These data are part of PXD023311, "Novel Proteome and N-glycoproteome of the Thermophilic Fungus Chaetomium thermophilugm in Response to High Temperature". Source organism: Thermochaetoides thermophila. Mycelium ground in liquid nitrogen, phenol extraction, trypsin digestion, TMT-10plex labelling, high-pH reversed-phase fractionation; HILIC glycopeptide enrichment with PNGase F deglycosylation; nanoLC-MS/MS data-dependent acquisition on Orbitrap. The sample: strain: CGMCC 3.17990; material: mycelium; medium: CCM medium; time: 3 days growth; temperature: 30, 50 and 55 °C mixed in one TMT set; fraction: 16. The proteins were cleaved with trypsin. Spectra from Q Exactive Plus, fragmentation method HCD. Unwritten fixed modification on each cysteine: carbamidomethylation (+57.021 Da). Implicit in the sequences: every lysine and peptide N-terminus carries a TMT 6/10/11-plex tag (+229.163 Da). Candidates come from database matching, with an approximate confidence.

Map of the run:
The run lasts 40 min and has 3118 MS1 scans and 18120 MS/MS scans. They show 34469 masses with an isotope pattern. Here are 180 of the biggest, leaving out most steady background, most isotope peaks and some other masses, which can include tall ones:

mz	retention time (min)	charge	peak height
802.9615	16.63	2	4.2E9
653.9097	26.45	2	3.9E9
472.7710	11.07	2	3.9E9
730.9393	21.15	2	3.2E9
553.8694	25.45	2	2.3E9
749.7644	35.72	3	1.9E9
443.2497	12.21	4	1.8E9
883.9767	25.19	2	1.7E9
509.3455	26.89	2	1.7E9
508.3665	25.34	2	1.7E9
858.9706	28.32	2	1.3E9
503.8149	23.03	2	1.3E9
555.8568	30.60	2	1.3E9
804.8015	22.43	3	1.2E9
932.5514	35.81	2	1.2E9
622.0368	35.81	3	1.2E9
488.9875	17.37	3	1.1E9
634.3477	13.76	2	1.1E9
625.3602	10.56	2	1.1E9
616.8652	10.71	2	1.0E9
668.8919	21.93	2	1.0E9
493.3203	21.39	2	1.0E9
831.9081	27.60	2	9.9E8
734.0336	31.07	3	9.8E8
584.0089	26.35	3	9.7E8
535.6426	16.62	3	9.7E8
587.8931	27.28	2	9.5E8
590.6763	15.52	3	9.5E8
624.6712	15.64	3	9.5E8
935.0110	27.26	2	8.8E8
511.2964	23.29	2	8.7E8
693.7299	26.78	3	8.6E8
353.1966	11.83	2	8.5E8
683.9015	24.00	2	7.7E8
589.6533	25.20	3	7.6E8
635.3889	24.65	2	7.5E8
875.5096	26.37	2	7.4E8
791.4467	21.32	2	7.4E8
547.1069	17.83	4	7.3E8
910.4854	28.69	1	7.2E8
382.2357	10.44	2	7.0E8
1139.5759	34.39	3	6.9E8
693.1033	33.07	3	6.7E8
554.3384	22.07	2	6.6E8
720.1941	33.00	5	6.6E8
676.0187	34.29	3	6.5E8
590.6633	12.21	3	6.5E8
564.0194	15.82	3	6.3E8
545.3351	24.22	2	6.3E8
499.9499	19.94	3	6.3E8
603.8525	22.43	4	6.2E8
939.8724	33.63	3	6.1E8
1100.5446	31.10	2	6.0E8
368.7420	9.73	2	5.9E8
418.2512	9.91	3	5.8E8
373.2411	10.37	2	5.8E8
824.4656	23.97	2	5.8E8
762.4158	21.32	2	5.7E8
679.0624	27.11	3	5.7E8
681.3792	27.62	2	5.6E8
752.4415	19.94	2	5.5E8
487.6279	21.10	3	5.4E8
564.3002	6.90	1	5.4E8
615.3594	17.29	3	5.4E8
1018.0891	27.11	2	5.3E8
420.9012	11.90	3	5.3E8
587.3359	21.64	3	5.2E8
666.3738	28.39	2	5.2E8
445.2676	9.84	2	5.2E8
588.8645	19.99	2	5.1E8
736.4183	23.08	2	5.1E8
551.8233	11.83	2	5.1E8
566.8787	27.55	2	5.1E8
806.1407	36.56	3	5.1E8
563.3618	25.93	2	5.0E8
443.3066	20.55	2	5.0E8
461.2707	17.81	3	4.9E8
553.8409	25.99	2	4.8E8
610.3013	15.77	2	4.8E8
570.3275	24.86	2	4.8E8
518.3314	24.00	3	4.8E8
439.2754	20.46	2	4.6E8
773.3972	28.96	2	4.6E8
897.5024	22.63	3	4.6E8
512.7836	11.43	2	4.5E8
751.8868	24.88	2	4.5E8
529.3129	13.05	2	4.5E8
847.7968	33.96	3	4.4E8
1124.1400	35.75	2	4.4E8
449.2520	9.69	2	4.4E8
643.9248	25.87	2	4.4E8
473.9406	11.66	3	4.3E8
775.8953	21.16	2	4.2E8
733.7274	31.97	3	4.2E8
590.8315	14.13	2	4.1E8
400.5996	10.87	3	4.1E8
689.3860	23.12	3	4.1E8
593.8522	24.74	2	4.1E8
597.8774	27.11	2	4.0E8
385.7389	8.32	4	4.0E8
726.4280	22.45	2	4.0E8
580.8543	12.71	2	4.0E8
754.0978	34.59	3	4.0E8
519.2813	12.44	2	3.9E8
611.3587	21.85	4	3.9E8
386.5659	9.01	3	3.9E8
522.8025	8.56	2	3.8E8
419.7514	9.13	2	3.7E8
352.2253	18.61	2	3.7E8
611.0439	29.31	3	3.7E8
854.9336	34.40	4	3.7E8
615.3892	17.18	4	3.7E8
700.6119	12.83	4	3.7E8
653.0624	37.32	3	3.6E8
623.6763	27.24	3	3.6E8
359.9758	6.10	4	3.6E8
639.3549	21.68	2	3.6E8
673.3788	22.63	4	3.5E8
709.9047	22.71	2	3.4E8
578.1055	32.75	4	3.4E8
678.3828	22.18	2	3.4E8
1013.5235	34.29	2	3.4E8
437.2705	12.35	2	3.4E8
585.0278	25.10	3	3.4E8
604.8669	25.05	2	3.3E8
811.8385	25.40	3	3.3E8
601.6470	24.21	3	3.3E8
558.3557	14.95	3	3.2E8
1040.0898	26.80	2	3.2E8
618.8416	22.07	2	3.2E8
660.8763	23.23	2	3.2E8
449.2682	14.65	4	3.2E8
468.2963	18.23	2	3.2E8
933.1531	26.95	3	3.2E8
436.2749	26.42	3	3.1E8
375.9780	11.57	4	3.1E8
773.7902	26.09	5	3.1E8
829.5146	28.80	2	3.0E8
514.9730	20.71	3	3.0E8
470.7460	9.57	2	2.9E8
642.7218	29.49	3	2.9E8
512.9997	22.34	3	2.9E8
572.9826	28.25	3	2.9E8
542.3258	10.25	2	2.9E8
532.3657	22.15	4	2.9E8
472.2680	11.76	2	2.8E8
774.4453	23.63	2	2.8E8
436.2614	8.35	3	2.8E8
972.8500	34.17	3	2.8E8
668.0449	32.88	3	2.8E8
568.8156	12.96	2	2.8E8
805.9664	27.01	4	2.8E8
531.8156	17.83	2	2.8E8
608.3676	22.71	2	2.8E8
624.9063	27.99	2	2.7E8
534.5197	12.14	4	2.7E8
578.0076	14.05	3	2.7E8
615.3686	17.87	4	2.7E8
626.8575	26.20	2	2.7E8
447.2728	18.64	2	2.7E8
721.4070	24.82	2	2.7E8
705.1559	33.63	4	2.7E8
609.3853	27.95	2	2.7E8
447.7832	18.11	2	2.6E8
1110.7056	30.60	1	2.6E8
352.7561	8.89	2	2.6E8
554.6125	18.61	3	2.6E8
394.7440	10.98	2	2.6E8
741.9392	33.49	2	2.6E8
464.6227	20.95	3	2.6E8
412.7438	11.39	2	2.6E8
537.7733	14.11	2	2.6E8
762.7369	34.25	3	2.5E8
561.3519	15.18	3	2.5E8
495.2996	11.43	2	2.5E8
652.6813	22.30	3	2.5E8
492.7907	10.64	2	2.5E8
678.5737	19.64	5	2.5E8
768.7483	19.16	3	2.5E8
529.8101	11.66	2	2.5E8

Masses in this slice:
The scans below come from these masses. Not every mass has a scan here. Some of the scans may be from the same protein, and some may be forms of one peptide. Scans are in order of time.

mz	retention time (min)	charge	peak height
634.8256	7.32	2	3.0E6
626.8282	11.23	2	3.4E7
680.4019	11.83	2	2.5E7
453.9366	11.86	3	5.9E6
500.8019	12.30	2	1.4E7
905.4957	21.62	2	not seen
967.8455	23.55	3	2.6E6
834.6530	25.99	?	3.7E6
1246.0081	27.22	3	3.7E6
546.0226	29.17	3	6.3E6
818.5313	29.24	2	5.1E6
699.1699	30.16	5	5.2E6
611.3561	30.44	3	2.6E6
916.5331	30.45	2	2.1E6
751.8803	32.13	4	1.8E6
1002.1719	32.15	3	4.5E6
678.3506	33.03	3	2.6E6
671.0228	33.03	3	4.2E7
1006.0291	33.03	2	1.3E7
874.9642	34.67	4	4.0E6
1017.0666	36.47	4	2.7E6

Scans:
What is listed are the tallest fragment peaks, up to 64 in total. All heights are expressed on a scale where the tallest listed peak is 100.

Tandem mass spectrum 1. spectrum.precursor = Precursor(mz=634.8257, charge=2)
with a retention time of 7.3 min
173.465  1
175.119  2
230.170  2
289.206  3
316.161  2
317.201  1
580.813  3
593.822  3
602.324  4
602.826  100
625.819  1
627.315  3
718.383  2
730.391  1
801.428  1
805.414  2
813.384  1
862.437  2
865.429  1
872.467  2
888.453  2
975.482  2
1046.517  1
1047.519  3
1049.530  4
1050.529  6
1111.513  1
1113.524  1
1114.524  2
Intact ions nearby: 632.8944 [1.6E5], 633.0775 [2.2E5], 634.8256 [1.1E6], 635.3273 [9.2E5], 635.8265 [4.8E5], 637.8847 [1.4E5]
Fragment ions:
- y1 +R, 175.119
- y8, 718.383
- y9 +S, 805.414
- b1 +S, 317.201
- b7, 865.429
- y3-NH3, 316.161
- y10-CH4SO, 888.453
- b6-CH4SO, 730.391
- b7-CH4SO, 801.428
- b8-CH4SO, 872.467
- a1, 289.206
- precursor-CH4SO^2+, 602.826
- precursor-H2O^2+, 625.819
- tag ion, 230.170
Putative IDs:
#1 SM(+15.99)SSVGAATGR	0.90
From: Replication protein A subunit (CTHT_0051760, G0SDH1, Chaetomium thermophilum)

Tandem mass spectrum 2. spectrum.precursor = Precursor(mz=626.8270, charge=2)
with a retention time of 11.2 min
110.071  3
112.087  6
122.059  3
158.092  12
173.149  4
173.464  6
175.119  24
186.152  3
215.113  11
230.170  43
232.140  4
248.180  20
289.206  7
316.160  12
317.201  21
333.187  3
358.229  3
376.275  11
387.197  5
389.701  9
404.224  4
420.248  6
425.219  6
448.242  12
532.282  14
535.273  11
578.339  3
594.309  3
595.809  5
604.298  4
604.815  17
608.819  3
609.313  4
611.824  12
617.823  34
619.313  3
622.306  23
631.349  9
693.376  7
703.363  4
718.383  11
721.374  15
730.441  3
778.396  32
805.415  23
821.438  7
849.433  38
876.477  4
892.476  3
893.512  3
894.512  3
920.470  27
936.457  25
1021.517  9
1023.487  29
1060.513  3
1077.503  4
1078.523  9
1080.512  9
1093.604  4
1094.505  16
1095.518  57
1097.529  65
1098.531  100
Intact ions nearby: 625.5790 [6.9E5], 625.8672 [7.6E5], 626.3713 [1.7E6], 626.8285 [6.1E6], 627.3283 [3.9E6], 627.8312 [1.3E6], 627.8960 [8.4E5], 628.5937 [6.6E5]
Against scan 1, this peptide measures about 16.00 Da lighter. Recurring here: that scan's b1, y1, y8 and y9. Moved by the same mass: that scan's b7 to 849.433.
Fragment ions:
- y1 +R, 175.119
- y2 +G, 232.140
- y3 +T, 333.187
- y4 +A, 404.224
- y6 +GA, 532.282
- y7 +V, 631.349
- y8 +S, 718.383
- y9 +S, 805.415
- y10 +M, 936.457
- b1 +S, 317.201
- b2 +M, 448.242
- b3 +S, 535.273
- b4 +S, 622.306
- b5 +V, 721.374
- b6 +G, 778.396
- b7 +A, 849.433
- b8 +A, 920.470
- b9 +T, 1021.517
- y1-NH3, 158.092
- y2-NH3, 215.113
- y3-NH3, 316.160
- y4-NH3, 387.197
- b4-H2O, 604.298
- b5-H2O, 703.363
- a1, 289.206
- a2, 420.248
- a4, 594.309
- a5, 693.376
- a7, 821.438
- a8, 892.476
- precursor-H2O^2+, 617.823
- Imm-R-NH3, 112.087
- tag ion, 230.170
Putative IDs:
#1 SMSSVGAATGR	0.99
From: Replication protein A subunit (CTHT_0051760, G0SDH1, Chaetomium thermophilum)

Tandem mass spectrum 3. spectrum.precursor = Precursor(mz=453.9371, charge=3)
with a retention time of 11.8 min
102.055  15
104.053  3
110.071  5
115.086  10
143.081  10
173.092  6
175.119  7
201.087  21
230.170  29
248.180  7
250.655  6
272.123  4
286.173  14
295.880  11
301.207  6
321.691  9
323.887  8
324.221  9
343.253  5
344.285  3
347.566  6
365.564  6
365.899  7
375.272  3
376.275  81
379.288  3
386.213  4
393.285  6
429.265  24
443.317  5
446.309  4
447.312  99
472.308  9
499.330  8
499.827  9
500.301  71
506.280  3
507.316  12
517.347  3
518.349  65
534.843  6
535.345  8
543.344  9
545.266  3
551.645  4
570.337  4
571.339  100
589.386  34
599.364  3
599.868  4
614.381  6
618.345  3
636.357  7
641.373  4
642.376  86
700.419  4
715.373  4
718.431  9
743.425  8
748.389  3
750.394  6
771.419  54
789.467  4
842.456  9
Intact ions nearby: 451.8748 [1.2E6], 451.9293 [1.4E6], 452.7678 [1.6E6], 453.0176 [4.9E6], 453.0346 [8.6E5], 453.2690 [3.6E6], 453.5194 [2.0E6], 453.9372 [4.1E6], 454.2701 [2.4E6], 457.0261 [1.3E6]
Fragment ions:
- y1 +K, 376.275
- y2 +A, 447.312
- y3 +A, 518.349
- y4 +A, 589.386
- y5 +E, 718.431
- y6 +A, 789.467
- b1 +A, 301.207
- b2 +Q, 429.265
- b3 +A, 500.301
- b4 +A, 571.339
- b5 +A, 642.376
- b6 +E, 771.419
- b7 +A, 842.456
- y5-H2O, 700.419
- a3, 472.308
- a4, 543.344
- a5, 614.381
- a6, 743.425
- int AA-CO, 115.086
- int AA, 143.081
- int AE-CO, 173.092
- int AE, 201.087
- int AAE, 272.123
- Imm-E, 102.055
- tag ion, 230.170
Putative IDs:
#1 AQAAAEAAAK	0.99
From: H/ACA ribonucleoprotein complex subunit NOP10 (CTHT_0027550, G0S761, Chaetomium thermophilum)

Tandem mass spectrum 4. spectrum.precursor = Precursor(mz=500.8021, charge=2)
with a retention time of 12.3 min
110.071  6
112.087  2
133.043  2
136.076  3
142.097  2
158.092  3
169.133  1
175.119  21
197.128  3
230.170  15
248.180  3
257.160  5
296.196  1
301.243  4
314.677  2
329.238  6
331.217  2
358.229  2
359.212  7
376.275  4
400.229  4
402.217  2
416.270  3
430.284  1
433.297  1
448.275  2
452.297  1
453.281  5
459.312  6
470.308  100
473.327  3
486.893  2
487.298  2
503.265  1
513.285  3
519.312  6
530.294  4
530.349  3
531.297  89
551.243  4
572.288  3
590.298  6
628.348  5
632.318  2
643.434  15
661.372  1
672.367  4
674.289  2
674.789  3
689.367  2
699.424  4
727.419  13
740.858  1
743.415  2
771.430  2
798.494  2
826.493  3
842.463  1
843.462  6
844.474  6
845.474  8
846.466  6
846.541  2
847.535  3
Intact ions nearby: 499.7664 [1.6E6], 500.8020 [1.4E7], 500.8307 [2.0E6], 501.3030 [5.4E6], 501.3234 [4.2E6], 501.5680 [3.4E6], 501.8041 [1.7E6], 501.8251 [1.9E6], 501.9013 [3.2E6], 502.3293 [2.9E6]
Fragment ions:
- y1 +R, 175.119
- y4 +PVV, 470.308
- y6 +SD, 672.367
- b1 +V, 329.238
- b2 +S, 416.270
- b3 +D, 531.297
- b4 +P, 628.348
- b5 +V, 727.419
- b6 +V, 826.493
- y1-NH3, 158.092
- y2-NH3, 257.160
- y4-H2O, 452.297
- y4-NH3, 453.281
- b3-H2O, 513.285
- a1, 301.243
- a5, 699.424
- a6, 798.494
- int PV-CO, 169.133
- int PV, 197.128
- int PVV, 296.196
- Imm-R-NH3, 112.087
- tag ion, 230.170
Putative IDs:
#1 VSDPVVR	0.99
From: 116 kDa u5 small nuclear ribonucleoprotein component-like protein (CTHT_0054900, G0SBV2, Chaetomium thermophilum)

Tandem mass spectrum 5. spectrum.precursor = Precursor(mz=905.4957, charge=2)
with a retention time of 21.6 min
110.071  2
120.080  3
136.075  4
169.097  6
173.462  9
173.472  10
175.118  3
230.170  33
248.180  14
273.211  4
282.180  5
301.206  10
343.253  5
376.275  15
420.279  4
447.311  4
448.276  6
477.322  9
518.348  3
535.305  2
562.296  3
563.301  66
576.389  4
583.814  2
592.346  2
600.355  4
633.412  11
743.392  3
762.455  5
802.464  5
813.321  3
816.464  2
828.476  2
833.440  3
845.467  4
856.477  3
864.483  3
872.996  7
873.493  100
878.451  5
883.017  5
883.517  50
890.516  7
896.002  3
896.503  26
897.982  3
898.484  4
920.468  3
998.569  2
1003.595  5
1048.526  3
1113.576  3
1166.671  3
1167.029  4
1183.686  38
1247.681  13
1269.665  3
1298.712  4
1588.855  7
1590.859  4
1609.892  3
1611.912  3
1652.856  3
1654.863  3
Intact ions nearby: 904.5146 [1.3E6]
Fragment ions:
- y1 +K, 376.275
- y2 +T, 477.322
- y3 +V, 576.389
- y4 +G, 633.412
- y5 +E, 762.455
- y6 +Q, 890.516
- y7 +I, 1003.595
- y9 +PM(+15.99), 1247.681
- b1 +A, 301.206
- b2 +F, 448.276
- b3 +D, 563.301
- b6 +PM(+15.99)I, 920.468
- b7 +Q, 1048.526
- y6-NH3, 873.493
- y9-CH4SO, 1183.686
- y10-CH4SO, 1298.712
- b5-CH4SO, 743.392
- b6-CH4SO, 856.477
- b8-CH4SO, 1113.576
- b10-CH4SO, 1269.665
- a1, 273.211
- a2, 420.279
- a3, 535.305
- Imm-F, 120.080
- tag ion, 230.170
Putative IDs:
#1 AFDPM(+15.99)IQEGVTK	0.99
From: Glutathione reductase (CTHT_0001910, G0RZ70, Chaetomium thermophilum)

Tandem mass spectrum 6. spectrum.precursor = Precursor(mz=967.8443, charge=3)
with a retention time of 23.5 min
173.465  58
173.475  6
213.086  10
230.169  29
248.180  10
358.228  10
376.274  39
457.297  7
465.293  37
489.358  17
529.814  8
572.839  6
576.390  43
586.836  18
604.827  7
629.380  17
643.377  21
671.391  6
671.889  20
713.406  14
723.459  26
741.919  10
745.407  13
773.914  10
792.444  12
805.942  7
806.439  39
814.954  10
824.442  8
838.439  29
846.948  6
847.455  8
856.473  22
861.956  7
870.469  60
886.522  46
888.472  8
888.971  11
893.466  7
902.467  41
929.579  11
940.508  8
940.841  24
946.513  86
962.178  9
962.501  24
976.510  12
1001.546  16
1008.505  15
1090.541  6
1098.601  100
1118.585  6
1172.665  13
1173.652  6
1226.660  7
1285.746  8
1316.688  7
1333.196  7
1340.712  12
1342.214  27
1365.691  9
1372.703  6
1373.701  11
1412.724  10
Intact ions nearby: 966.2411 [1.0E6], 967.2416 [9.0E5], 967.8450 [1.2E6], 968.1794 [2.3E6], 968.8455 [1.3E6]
Fragment ions:
- y1 +K, 376.274
- y2 +L, 489.358
- y3 +S, 576.390
- y4 +F, 723.459
- y5 +Y, 886.522
- y6 +D, 1001.546
- y7 +P, 1098.601
- y8 +Q, 1226.660
- y10 +GE, 1412.724
- b1 +Q, 358.228
- b2 +V, 457.297
- b4 +KD, 929.579
- b4^2+, 465.293
- b5^2+ +E, 529.814
- b6 +N, 1172.665
- b6^2+, 586.836
- b7 +L, 1285.746
- b7^2+, 643.377
- b8^2+ +G, 671.889
- b9^2+ +M(+15.99), 745.407
- b10^2+ +G, 773.914
- b11^2+ +E, 838.439
- b12^2+ +Q, 902.467
- b14^2+ +PD, 1008.505
- y8-H2O^2+, 604.827
- b12-H2O^2+, 893.466
- precursor-CH4SO^3+, 946.513
- precursor-NH3^3+, 962.178
- int PD, 213.086
- tag ion, 230.169
Putative IDs:
#1 QVKDENLGM(+15.99)GEQPDYFSLK	0.99
From: Replication protein A subunit (CTHT_0051760, G0SDH1, Chaetomium thermophilum)

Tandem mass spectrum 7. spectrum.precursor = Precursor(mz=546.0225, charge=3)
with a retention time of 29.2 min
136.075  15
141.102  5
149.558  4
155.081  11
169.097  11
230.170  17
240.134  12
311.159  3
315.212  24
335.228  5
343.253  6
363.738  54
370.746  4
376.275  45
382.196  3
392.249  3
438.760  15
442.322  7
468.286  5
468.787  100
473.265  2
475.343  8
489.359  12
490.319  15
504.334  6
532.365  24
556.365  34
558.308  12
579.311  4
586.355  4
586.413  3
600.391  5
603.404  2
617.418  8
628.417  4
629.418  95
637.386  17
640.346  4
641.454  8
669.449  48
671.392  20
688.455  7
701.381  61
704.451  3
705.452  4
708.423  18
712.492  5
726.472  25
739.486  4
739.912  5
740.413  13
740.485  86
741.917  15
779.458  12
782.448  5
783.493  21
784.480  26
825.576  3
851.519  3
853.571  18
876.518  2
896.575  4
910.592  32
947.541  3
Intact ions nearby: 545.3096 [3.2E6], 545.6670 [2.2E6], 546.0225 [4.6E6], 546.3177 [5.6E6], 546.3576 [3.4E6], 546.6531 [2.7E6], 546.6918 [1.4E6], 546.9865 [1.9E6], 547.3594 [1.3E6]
Fragment ions:
- y1 +K, 376.275
- y2 +V, 475.343
- y3 +G, 532.365
- y4 +P, 629.418
- y4^2+, 315.212
- y5 +P, 726.472
- y5^2+, 363.738
- y6 +G, 783.493
- y6^2+, 392.249
- y7 +I, 896.575
- b1 +L, 343.253
- b2 +V, 442.322
- b3 +N, 556.365
- b4 +L, 669.449
- b5 +A, 740.485
- b6 +I, 853.571
- b7 +G, 910.592
- a4, 641.454
- a5, 712.492
- a6, 825.576
- int GP, 155.081
- tag ion, 230.170
Putative IDs:
#1 LVNLAIGPPGVK	0.99
From: Calponin-homology (CH) domain-containing protein (CTHT_0023450, G0S4T4, Chaetomium thermophilum)

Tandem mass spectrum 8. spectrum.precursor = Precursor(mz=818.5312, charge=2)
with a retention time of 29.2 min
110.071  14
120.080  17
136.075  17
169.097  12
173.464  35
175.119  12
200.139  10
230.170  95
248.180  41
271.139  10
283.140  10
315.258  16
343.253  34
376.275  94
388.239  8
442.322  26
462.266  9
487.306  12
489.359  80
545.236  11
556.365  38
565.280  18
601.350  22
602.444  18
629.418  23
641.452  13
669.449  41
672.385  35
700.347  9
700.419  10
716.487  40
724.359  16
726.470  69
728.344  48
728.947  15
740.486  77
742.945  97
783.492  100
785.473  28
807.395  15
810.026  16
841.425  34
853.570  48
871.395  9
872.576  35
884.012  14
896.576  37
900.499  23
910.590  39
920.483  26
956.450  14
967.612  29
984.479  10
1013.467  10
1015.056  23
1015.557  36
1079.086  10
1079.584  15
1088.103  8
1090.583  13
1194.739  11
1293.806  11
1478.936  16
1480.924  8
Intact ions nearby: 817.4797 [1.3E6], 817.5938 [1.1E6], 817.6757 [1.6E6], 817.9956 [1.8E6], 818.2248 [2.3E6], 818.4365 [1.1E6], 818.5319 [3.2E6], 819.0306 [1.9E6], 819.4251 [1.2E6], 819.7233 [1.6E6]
The same neutral mass as scan 7, in a different charge state and at about the same time. Recurring here: that scan's b5, b6, b7, y1, y4, y5, y6 and y7.
Fragment ions:
- y1 +K, 376.275
- y4 +PGV, 629.418
- y5 +P, 726.470
- y6 +G, 783.492
- y7 +I, 896.576
- y8 +A, 967.612
- y10 +NL, 1194.739
- y11 +V, 1293.806
- b1 +L, 343.253
- b2 +V, 442.322
- b3 +N, 556.365
- b4 +L, 669.449
- b5 +A, 740.486
- b6 +I, 853.570
- b7 +G, 910.590
- a1, 315.258
- a4, 641.452
- tag ion, 230.170
Putative IDs:
#1 LVNLAIGPPGVK	0.99
From: Calponin-homology (CH) domain-containing protein (CTHT_0023450, G0S4T4, Chaetomium thermophilum)

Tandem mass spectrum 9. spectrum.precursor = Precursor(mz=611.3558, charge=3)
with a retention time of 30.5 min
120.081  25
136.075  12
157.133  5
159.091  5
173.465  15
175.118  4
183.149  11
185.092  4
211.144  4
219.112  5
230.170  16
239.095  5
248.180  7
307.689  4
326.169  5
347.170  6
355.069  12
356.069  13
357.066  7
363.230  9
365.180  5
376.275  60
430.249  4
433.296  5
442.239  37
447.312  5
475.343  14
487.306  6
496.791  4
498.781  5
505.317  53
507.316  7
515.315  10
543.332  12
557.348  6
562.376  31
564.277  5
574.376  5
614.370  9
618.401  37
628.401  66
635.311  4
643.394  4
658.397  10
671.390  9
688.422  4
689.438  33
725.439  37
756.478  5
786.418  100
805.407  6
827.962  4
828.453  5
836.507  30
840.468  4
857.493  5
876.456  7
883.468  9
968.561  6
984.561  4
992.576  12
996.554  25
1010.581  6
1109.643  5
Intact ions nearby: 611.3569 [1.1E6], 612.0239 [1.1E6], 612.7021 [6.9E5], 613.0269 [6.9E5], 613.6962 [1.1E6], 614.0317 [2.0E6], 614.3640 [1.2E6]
Fragment ions:
- y1 +K, 376.275
- y2 +E, 505.317
- y3 +I, 618.401
- y4 +A, 689.438
- y5 +F, 836.507
- b2 +EA, 430.249
- b3 +L, 543.332
- b4 +A, 614.370
- b5 +G, 671.390
- b6 +D, 786.418
- b7 +P, 883.468
- b8 +I, 996.554
- y2-H2O, 487.306
- y7-NH3^2+, 515.315
- a5, 643.394
- a8, 968.561
- int PI-CO, 183.149
- int PI, 211.144
- int FA, 219.112
- int DPI, 326.169
- Imm-F, 120.081
- tag ion, 230.170
Putative IDs:
#1 EALAGDPIFAIEK	0.99
From: Uncharacterized protein (CTHT_0050290, G0SCU9, Chaetomium thermophilum)
Likely also present: VWLPPSTVYSVK [z=3] - y2 475.343, y3 562.376, b3 628.401, y4 725.439, b7 1010.581, y8 1109.643

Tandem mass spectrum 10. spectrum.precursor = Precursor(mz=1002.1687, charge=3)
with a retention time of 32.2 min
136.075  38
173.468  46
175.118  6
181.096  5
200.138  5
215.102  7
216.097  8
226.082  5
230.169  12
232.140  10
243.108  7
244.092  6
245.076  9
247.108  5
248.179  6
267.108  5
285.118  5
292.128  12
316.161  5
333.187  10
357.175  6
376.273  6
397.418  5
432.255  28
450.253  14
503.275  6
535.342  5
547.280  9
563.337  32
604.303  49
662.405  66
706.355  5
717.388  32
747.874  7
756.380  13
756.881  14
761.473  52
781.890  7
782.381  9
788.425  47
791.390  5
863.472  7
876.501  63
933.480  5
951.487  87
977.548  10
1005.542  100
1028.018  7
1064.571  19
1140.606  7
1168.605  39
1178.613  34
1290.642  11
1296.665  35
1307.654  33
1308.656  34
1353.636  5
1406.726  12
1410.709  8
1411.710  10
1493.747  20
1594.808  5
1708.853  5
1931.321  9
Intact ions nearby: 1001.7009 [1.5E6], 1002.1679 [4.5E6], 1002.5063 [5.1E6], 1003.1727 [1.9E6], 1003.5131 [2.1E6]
Fragment ions:
- y1 +R, 175.118
- y2 +G, 232.140
- y3 +T, 333.187
- y4 +V, 432.255
- y5 +D, 547.280
- y6 +G, 604.303
- y7 +L, 717.388
- y8 +A, 788.425
- y9 +Y, 951.487
- y10 +I, 1064.571
- y11 +N, 1178.613
- y12 +E, 1307.654
- y13 +V, 1406.726
- y14 +S, 1493.747
- y15 +T, 1594.808
- y16 +N, 1708.853
- b2 +GY, 450.253
- b3 +I, 563.337
- b4 +V, 662.405
- b5 +V, 761.473
- b6 +D, 876.501
- b7 +E, 1005.542
- b8 +Y, 1168.605
- b9 +Q, 1296.665
- b10 +N, 1410.709
- y3-NH3, 316.161
- y9-H2O, 933.480
- a3, 535.342
- a7, 977.548
- a8, 1140.606
- int VD, 215.102
- int NT, 216.097
- int EN-H2O, 226.082
- int QN, 243.108
- int EN, 244.092
- int DE, 245.076
- int YQ, 292.128
- int ENI, 357.175
- Imm-Y, 136.075
- tag ion, 230.169
- y12 isotope, 1308.656
- b10 isotope, 1411.710
Putative IDs:
#1 GYIVVDEYQNTSVENIYALGDVTGR	0.99
From: Glutathione reductase (CTHT_0001910, G0RZ70, Chaetomium thermophilum)

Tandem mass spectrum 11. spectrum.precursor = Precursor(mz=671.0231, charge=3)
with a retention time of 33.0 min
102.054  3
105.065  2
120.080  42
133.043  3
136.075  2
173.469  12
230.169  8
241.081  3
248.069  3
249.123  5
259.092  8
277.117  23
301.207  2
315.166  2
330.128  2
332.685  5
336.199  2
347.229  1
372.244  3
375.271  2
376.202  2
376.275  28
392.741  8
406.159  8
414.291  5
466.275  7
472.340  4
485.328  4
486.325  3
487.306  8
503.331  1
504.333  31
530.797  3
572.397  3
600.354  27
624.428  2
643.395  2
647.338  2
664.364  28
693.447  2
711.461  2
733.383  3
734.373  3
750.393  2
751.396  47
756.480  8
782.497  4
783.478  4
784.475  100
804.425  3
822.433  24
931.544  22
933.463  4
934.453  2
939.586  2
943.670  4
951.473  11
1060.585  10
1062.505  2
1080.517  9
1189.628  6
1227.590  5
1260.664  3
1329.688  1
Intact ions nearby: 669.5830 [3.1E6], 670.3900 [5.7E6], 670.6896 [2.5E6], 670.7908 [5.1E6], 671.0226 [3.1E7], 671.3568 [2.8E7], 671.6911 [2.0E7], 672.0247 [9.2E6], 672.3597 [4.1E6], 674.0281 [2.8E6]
Fragment ions:
- y1 +K, 376.275
- y2 +Q, 504.333
- y3 +C, 664.364
- y3^2+, 332.685
- y4 +S, 751.396
- y4^2+, 376.202
- y5 +A, 822.433
- y6 +E, 951.473
- y7 +E, 1080.517
- y8 +F, 1227.590
- b1 +A, 301.207
- b2 +A, 372.244
- b3 +L, 485.328
- b4 +D, 600.354
- b6 +AI, 784.475
- b7 +F, 931.544
- b8 +E, 1060.585
- b9 +E, 1189.628
- b10 +A, 1260.664
- y2-H2O, 486.325
- y2-NH3, 487.306
- y3-NH3, 647.338
- y4-H2O, 733.383
- y4-NH3, 734.373
- y5-H2O, 804.425
- y6-H2O, 933.463
- y6-NH3, 934.453
- y7-H2O, 1062.505
- b11-H2O, 1329.688
- a6, 756.480
- int EE-H2O, 241.081
- int SC, 248.069
- int FE-CO, 249.123
- int EE, 259.092
- int FE, 277.117
- int EEA, 330.128
- int FEE, 406.159
- Imm-E, 102.054
- Imm-F, 120.080
- Imm-C(cam), 133.043
- tag ion, 230.169
Putative IDs:
#1 AALDAIFEEASCQK	0.99
From: Replication protein A subunit (CTHT_0051760, G0SDH1, Chaetomium thermophilum)

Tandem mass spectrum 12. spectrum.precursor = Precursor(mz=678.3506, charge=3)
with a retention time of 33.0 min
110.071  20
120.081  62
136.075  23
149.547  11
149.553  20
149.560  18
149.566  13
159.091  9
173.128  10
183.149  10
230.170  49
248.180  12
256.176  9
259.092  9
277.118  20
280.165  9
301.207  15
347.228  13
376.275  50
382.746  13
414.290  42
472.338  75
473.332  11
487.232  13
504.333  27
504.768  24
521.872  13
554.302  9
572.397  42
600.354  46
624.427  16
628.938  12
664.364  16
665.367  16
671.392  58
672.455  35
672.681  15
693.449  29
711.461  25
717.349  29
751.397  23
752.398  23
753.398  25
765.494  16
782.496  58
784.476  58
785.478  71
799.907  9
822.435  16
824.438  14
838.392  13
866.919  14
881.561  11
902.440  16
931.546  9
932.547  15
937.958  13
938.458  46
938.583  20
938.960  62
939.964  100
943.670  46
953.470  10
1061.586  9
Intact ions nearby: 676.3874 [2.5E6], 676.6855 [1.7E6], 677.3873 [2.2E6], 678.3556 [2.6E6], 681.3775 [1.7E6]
Compared with scan 11, the neutral mass is about 21.98 Da heavier. Recurring here: that scan's b4, b6, b7, y1, y2, y3, y4 and y5.
Fragment ions:
- y1 +K, 376.275
- y2 +Q, 504.333
- y3 +C, 664.364
- y4 +S, 751.397
- y5 +A, 822.435
- y6^2+ +E(+21.98), 487.232
- y10^2+, 717.349
- y13^2+ +ALD, 866.919
- b1 +A, 301.207
- b4 +ALD, 600.354
- b5 +A, 671.392
- b6 +I, 784.476
- b7 +F, 931.546
- precursor-NH3^3+, 672.681
- Imm-F, 120.081
- tag ion, 230.170
Putative IDs:
#1 AALDAIFEEASCQK with a sodium ion in place of a proton (+21.982 Da); the site is not settled	0.90
From: Replication protein A subunit (CTHT_0051760, G0SDH1, Chaetomium thermophilum)

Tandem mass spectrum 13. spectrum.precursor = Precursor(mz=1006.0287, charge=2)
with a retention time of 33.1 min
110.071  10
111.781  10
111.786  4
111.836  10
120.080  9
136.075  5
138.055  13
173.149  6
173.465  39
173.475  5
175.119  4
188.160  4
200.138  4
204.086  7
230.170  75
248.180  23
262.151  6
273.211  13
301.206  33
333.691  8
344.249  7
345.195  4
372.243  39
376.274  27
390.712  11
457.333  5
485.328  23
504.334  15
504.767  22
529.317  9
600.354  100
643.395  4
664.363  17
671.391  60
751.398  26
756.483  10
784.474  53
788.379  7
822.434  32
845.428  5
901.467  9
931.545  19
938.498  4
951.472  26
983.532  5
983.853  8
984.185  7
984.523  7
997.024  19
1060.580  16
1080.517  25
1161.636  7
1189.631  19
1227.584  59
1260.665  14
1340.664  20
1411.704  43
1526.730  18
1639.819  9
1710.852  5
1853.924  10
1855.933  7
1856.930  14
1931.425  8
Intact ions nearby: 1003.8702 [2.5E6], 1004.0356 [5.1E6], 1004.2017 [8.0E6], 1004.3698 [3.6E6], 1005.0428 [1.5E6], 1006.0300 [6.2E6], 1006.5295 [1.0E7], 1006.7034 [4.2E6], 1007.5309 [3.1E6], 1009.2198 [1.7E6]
Same neutral mass as scan 11, at another charge and at about the same time. Recurring here: that scan's y1, y2, y3, y4, y5, y6, y7 and y8.
Fragment ions:
- y1 +K, 376.274
- y2 +Q, 504.334
- y3 +C, 664.363
- y4 +S, 751.398
- y5 +A, 822.434
- y6 +E, 951.472
- y7 +E, 1080.517
- y8 +F, 1227.584
- y9 +I, 1340.664
- y10 +A, 1411.704
- y11 +D, 1526.730
- y12 +L, 1639.819
- y13 +A, 1710.852
- b1 +A, 301.206
- b2 +A, 372.243
- b3 +L, 485.328
- b4 +D, 600.354
- b5 +A, 671.391
- b6 +I, 784.474
- b7 +F, 931.545
- b8 +E, 1060.580
- b9 +E, 1189.631
- b10 +A, 1260.665
- a1, 273.211
- a2, 344.249
- a3, 457.333
- a5, 643.395
- a6, 756.483
- a9, 1161.636
- precursor-H2O^2+, 997.024
- Imm-F, 120.080
- tag ion, 230.170
Putative IDs:
#1 AALDAIFEEASCQK	0.99
From: Replication protein A subunit (CTHT_0051760, G0SDH1, Chaetomium thermophilum)

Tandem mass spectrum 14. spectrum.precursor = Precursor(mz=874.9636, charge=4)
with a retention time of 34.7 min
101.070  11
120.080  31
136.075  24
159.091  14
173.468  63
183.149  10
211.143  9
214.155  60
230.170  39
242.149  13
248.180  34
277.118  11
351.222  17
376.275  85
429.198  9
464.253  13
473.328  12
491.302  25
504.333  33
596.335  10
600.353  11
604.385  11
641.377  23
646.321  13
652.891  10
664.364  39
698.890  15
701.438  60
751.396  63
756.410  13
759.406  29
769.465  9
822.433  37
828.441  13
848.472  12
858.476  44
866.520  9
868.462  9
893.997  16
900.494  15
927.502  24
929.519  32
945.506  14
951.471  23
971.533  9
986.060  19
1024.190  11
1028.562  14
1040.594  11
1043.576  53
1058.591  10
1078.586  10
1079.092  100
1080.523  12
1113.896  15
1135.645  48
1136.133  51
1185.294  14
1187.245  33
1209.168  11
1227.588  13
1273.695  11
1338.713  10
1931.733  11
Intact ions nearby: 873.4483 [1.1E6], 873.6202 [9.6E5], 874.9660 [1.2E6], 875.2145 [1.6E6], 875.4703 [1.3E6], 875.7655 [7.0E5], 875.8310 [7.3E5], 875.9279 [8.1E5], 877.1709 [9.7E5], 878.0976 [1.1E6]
Against scan 11, this peptide measures about 1485.78 Da heavier. Recurring here: scan 11's y1, y2, y3, y4, y5, y6, y7 and y8.
Fragment ions:
- y1 +K, 376.275
- y2 +Q, 504.333
- y3 +C, 664.364
- y4 +S, 751.396
- y5 +A, 822.433
- y6 +E, 951.471
- y7 +E, 1080.523
- y8 +F, 1227.588
- b4, 646.321
- b5 +L, 759.406
- b6 +V, 858.476
- b7 +S, 945.506
- b8 +L, 1058.591
- b13^2+, 893.997
- b14^2+ +A, 929.519
- b15^2+ +L, 986.060
- b16^2+ +D, 1043.576
- b17^2+ +A, 1079.092
- b19^2+ +IF, 1209.168
- b20^2+ +E, 1273.695
- b7-H2O, 927.502
- int LQ-CO, 214.155
- int LQ, 242.149
- int FE, 277.118
- int ADEL, 429.198
- Imm-Q, 101.070
- Imm-F, 120.080
- tag ion, 230.170
Putative IDs:
#1 TADELVSLQGDKAALDAIFEEASCQK	0.99
From: Replication protein A subunit (CTHT_0051760, G0SDH1, Chaetomium thermophilum)

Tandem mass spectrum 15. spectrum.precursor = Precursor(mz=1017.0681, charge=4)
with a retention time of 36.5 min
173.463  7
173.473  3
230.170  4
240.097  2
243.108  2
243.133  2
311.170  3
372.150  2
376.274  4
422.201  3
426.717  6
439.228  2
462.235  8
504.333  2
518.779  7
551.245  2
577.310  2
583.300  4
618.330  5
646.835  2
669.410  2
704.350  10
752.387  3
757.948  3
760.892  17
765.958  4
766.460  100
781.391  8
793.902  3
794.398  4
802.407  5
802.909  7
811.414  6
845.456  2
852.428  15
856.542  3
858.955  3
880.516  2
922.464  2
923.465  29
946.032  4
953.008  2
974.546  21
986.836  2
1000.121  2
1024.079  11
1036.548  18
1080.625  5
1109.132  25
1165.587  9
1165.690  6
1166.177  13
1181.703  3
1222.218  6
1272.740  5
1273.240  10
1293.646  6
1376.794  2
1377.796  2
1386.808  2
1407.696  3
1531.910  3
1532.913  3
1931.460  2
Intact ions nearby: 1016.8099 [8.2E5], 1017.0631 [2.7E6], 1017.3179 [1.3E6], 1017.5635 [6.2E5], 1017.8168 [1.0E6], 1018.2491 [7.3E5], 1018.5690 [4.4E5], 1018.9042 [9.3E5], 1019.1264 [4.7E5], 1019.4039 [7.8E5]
Fragment ions:
- y1 +K, 376.274
- y2 +Q, 504.333
- y6, 856.542
- y9 +PEV, 1181.703
- y10^2+ +R, 669.410
- y12 +PP, 1531.910
- y12^2+, 766.460
- y14^2+ +LD, 880.516
- y15^2+ +M, 946.032
- y16^2+ +G, 974.546
- y17^2+ +V, 1024.079
- y18^2+ +L, 1080.625
- y19^2+ +G, 1109.132
- y21^2+ +LL, 1222.218
- y22^2+ +T, 1272.740
- b4, 618.330
- b5 +Y, 781.391
- b6 +A, 852.428
- b7 +A, 923.465
- b8 +L, 1036.548
- b9 +E, 1165.587
- b10 +Q, 1293.646
- b11 +N, 1407.696
- y12-NH3^2+, 757.948
- y24-NH3^2+, 1377.796
- int QN, 243.108
- int LE, 243.133
- int EQN, 372.150
- int PPRPE, 577.310
- tag ion, 230.170
- y22^2+ isotope, 1273.240
- y12 isotope, 1532.913
Putative IDs:
#1 STAEYAALEQNLTLLGLVGMLDPPRPEVPAAIQK picked at isotope +1	0.99
From: Calcium-transporting ATPase (CTHT_0054200, G0SBN4, Chaetomium thermophilum)

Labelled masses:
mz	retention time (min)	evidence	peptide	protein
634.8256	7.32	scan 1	SM(+15.99)SSVGAATGR	Replication protein A subunit (G0SDH1)
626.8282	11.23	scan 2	SMSSVGAATGR	Replication protein A subunit (G0SDH1)
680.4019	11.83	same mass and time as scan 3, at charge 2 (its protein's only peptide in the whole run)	AQAAAEAAAK	H/ACA ribonucleoprotein complex subunit NOP10 (G0S761) (rests on one peptide)
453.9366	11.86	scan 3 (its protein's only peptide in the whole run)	AQAAAEAAAK	H/ACA ribonucleoprotein complex subunit NOP10 (G0S761) (rests on one peptide)
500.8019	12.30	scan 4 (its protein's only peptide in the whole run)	VSDPVVR	116 kDa u5 small nuclear ribonucleoprotein component-like protein (G0SBV2) (rests on one peptide)
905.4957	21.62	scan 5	AFDPM(+15.99)IQEGVTK	Glutathione reductase (G0RZ70)
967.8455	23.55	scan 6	QVKDENLGM(+15.99)GEQPDYFSLK	Replication protein A subunit (G0SDH1)
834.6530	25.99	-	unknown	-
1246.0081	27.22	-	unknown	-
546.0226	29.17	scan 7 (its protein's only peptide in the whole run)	LVNLAIGPPGVK	Calponin-homology (CH) domain-containing protein (G0S4T4) (rests on one peptide)
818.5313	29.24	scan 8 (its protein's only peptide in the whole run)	LVNLAIGPPGVK	Calponin-homology (CH) domain-containing protein (G0S4T4) (rests on one peptide)
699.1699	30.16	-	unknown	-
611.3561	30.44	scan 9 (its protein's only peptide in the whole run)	EALAGDPIFAIEK	Uncharacterized protein (G0SCU9) (rests on one peptide)
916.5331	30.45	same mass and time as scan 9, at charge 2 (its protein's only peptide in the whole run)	EALAGDPIFAIEK	Uncharacterized protein (G0SCU9) (rests on one peptide)
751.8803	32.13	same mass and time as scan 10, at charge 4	GYIVVDEYQNTSVENIYALGDVTGR	Glutathione reductase (G0RZ70)
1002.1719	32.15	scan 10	GYIVVDEYQNTSVENIYALGDVTGR	Glutathione reductase (G0RZ70)
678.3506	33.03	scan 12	AALDAIFEEASCQK with a sodium ion in place of a proton (+21.982 Da) (unlocalised)	Replication protein A subunit (G0SDH1)
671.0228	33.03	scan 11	AALDAIFEEASCQK	Replication protein A subunit (G0SDH1)
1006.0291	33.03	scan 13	AALDAIFEEASCQK	Replication protein A subunit (G0SDH1)
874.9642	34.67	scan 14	TADELVSLQGDKAALDAIFEEASCQK	Replication protein A subunit (G0SDH1)
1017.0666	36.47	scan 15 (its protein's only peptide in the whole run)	STAEYAALEQNLTLLGLVGMLDPPRPEVPAAIQK picked at isotope +1	Calcium-transporting ATPase (G0SBN4) (rests on one peptide)

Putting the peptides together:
- Scans 1, 2, 6, 11, 12, 13 and 14: 4 peptides of Replication protein A subunit (CTHT_0051760, G0SDH1, Chaetomium thermophilum). These scans cover residues 429-439, 448-466 and 546-571 of its 617 residues.
- Scans 5 and 10: 2 peptides of Glutathione reductase (CTHT_0001910, G0RZ70, Chaetomium thermophilum). These scans cover residues 215-226 and 298-322 of its 469 residues.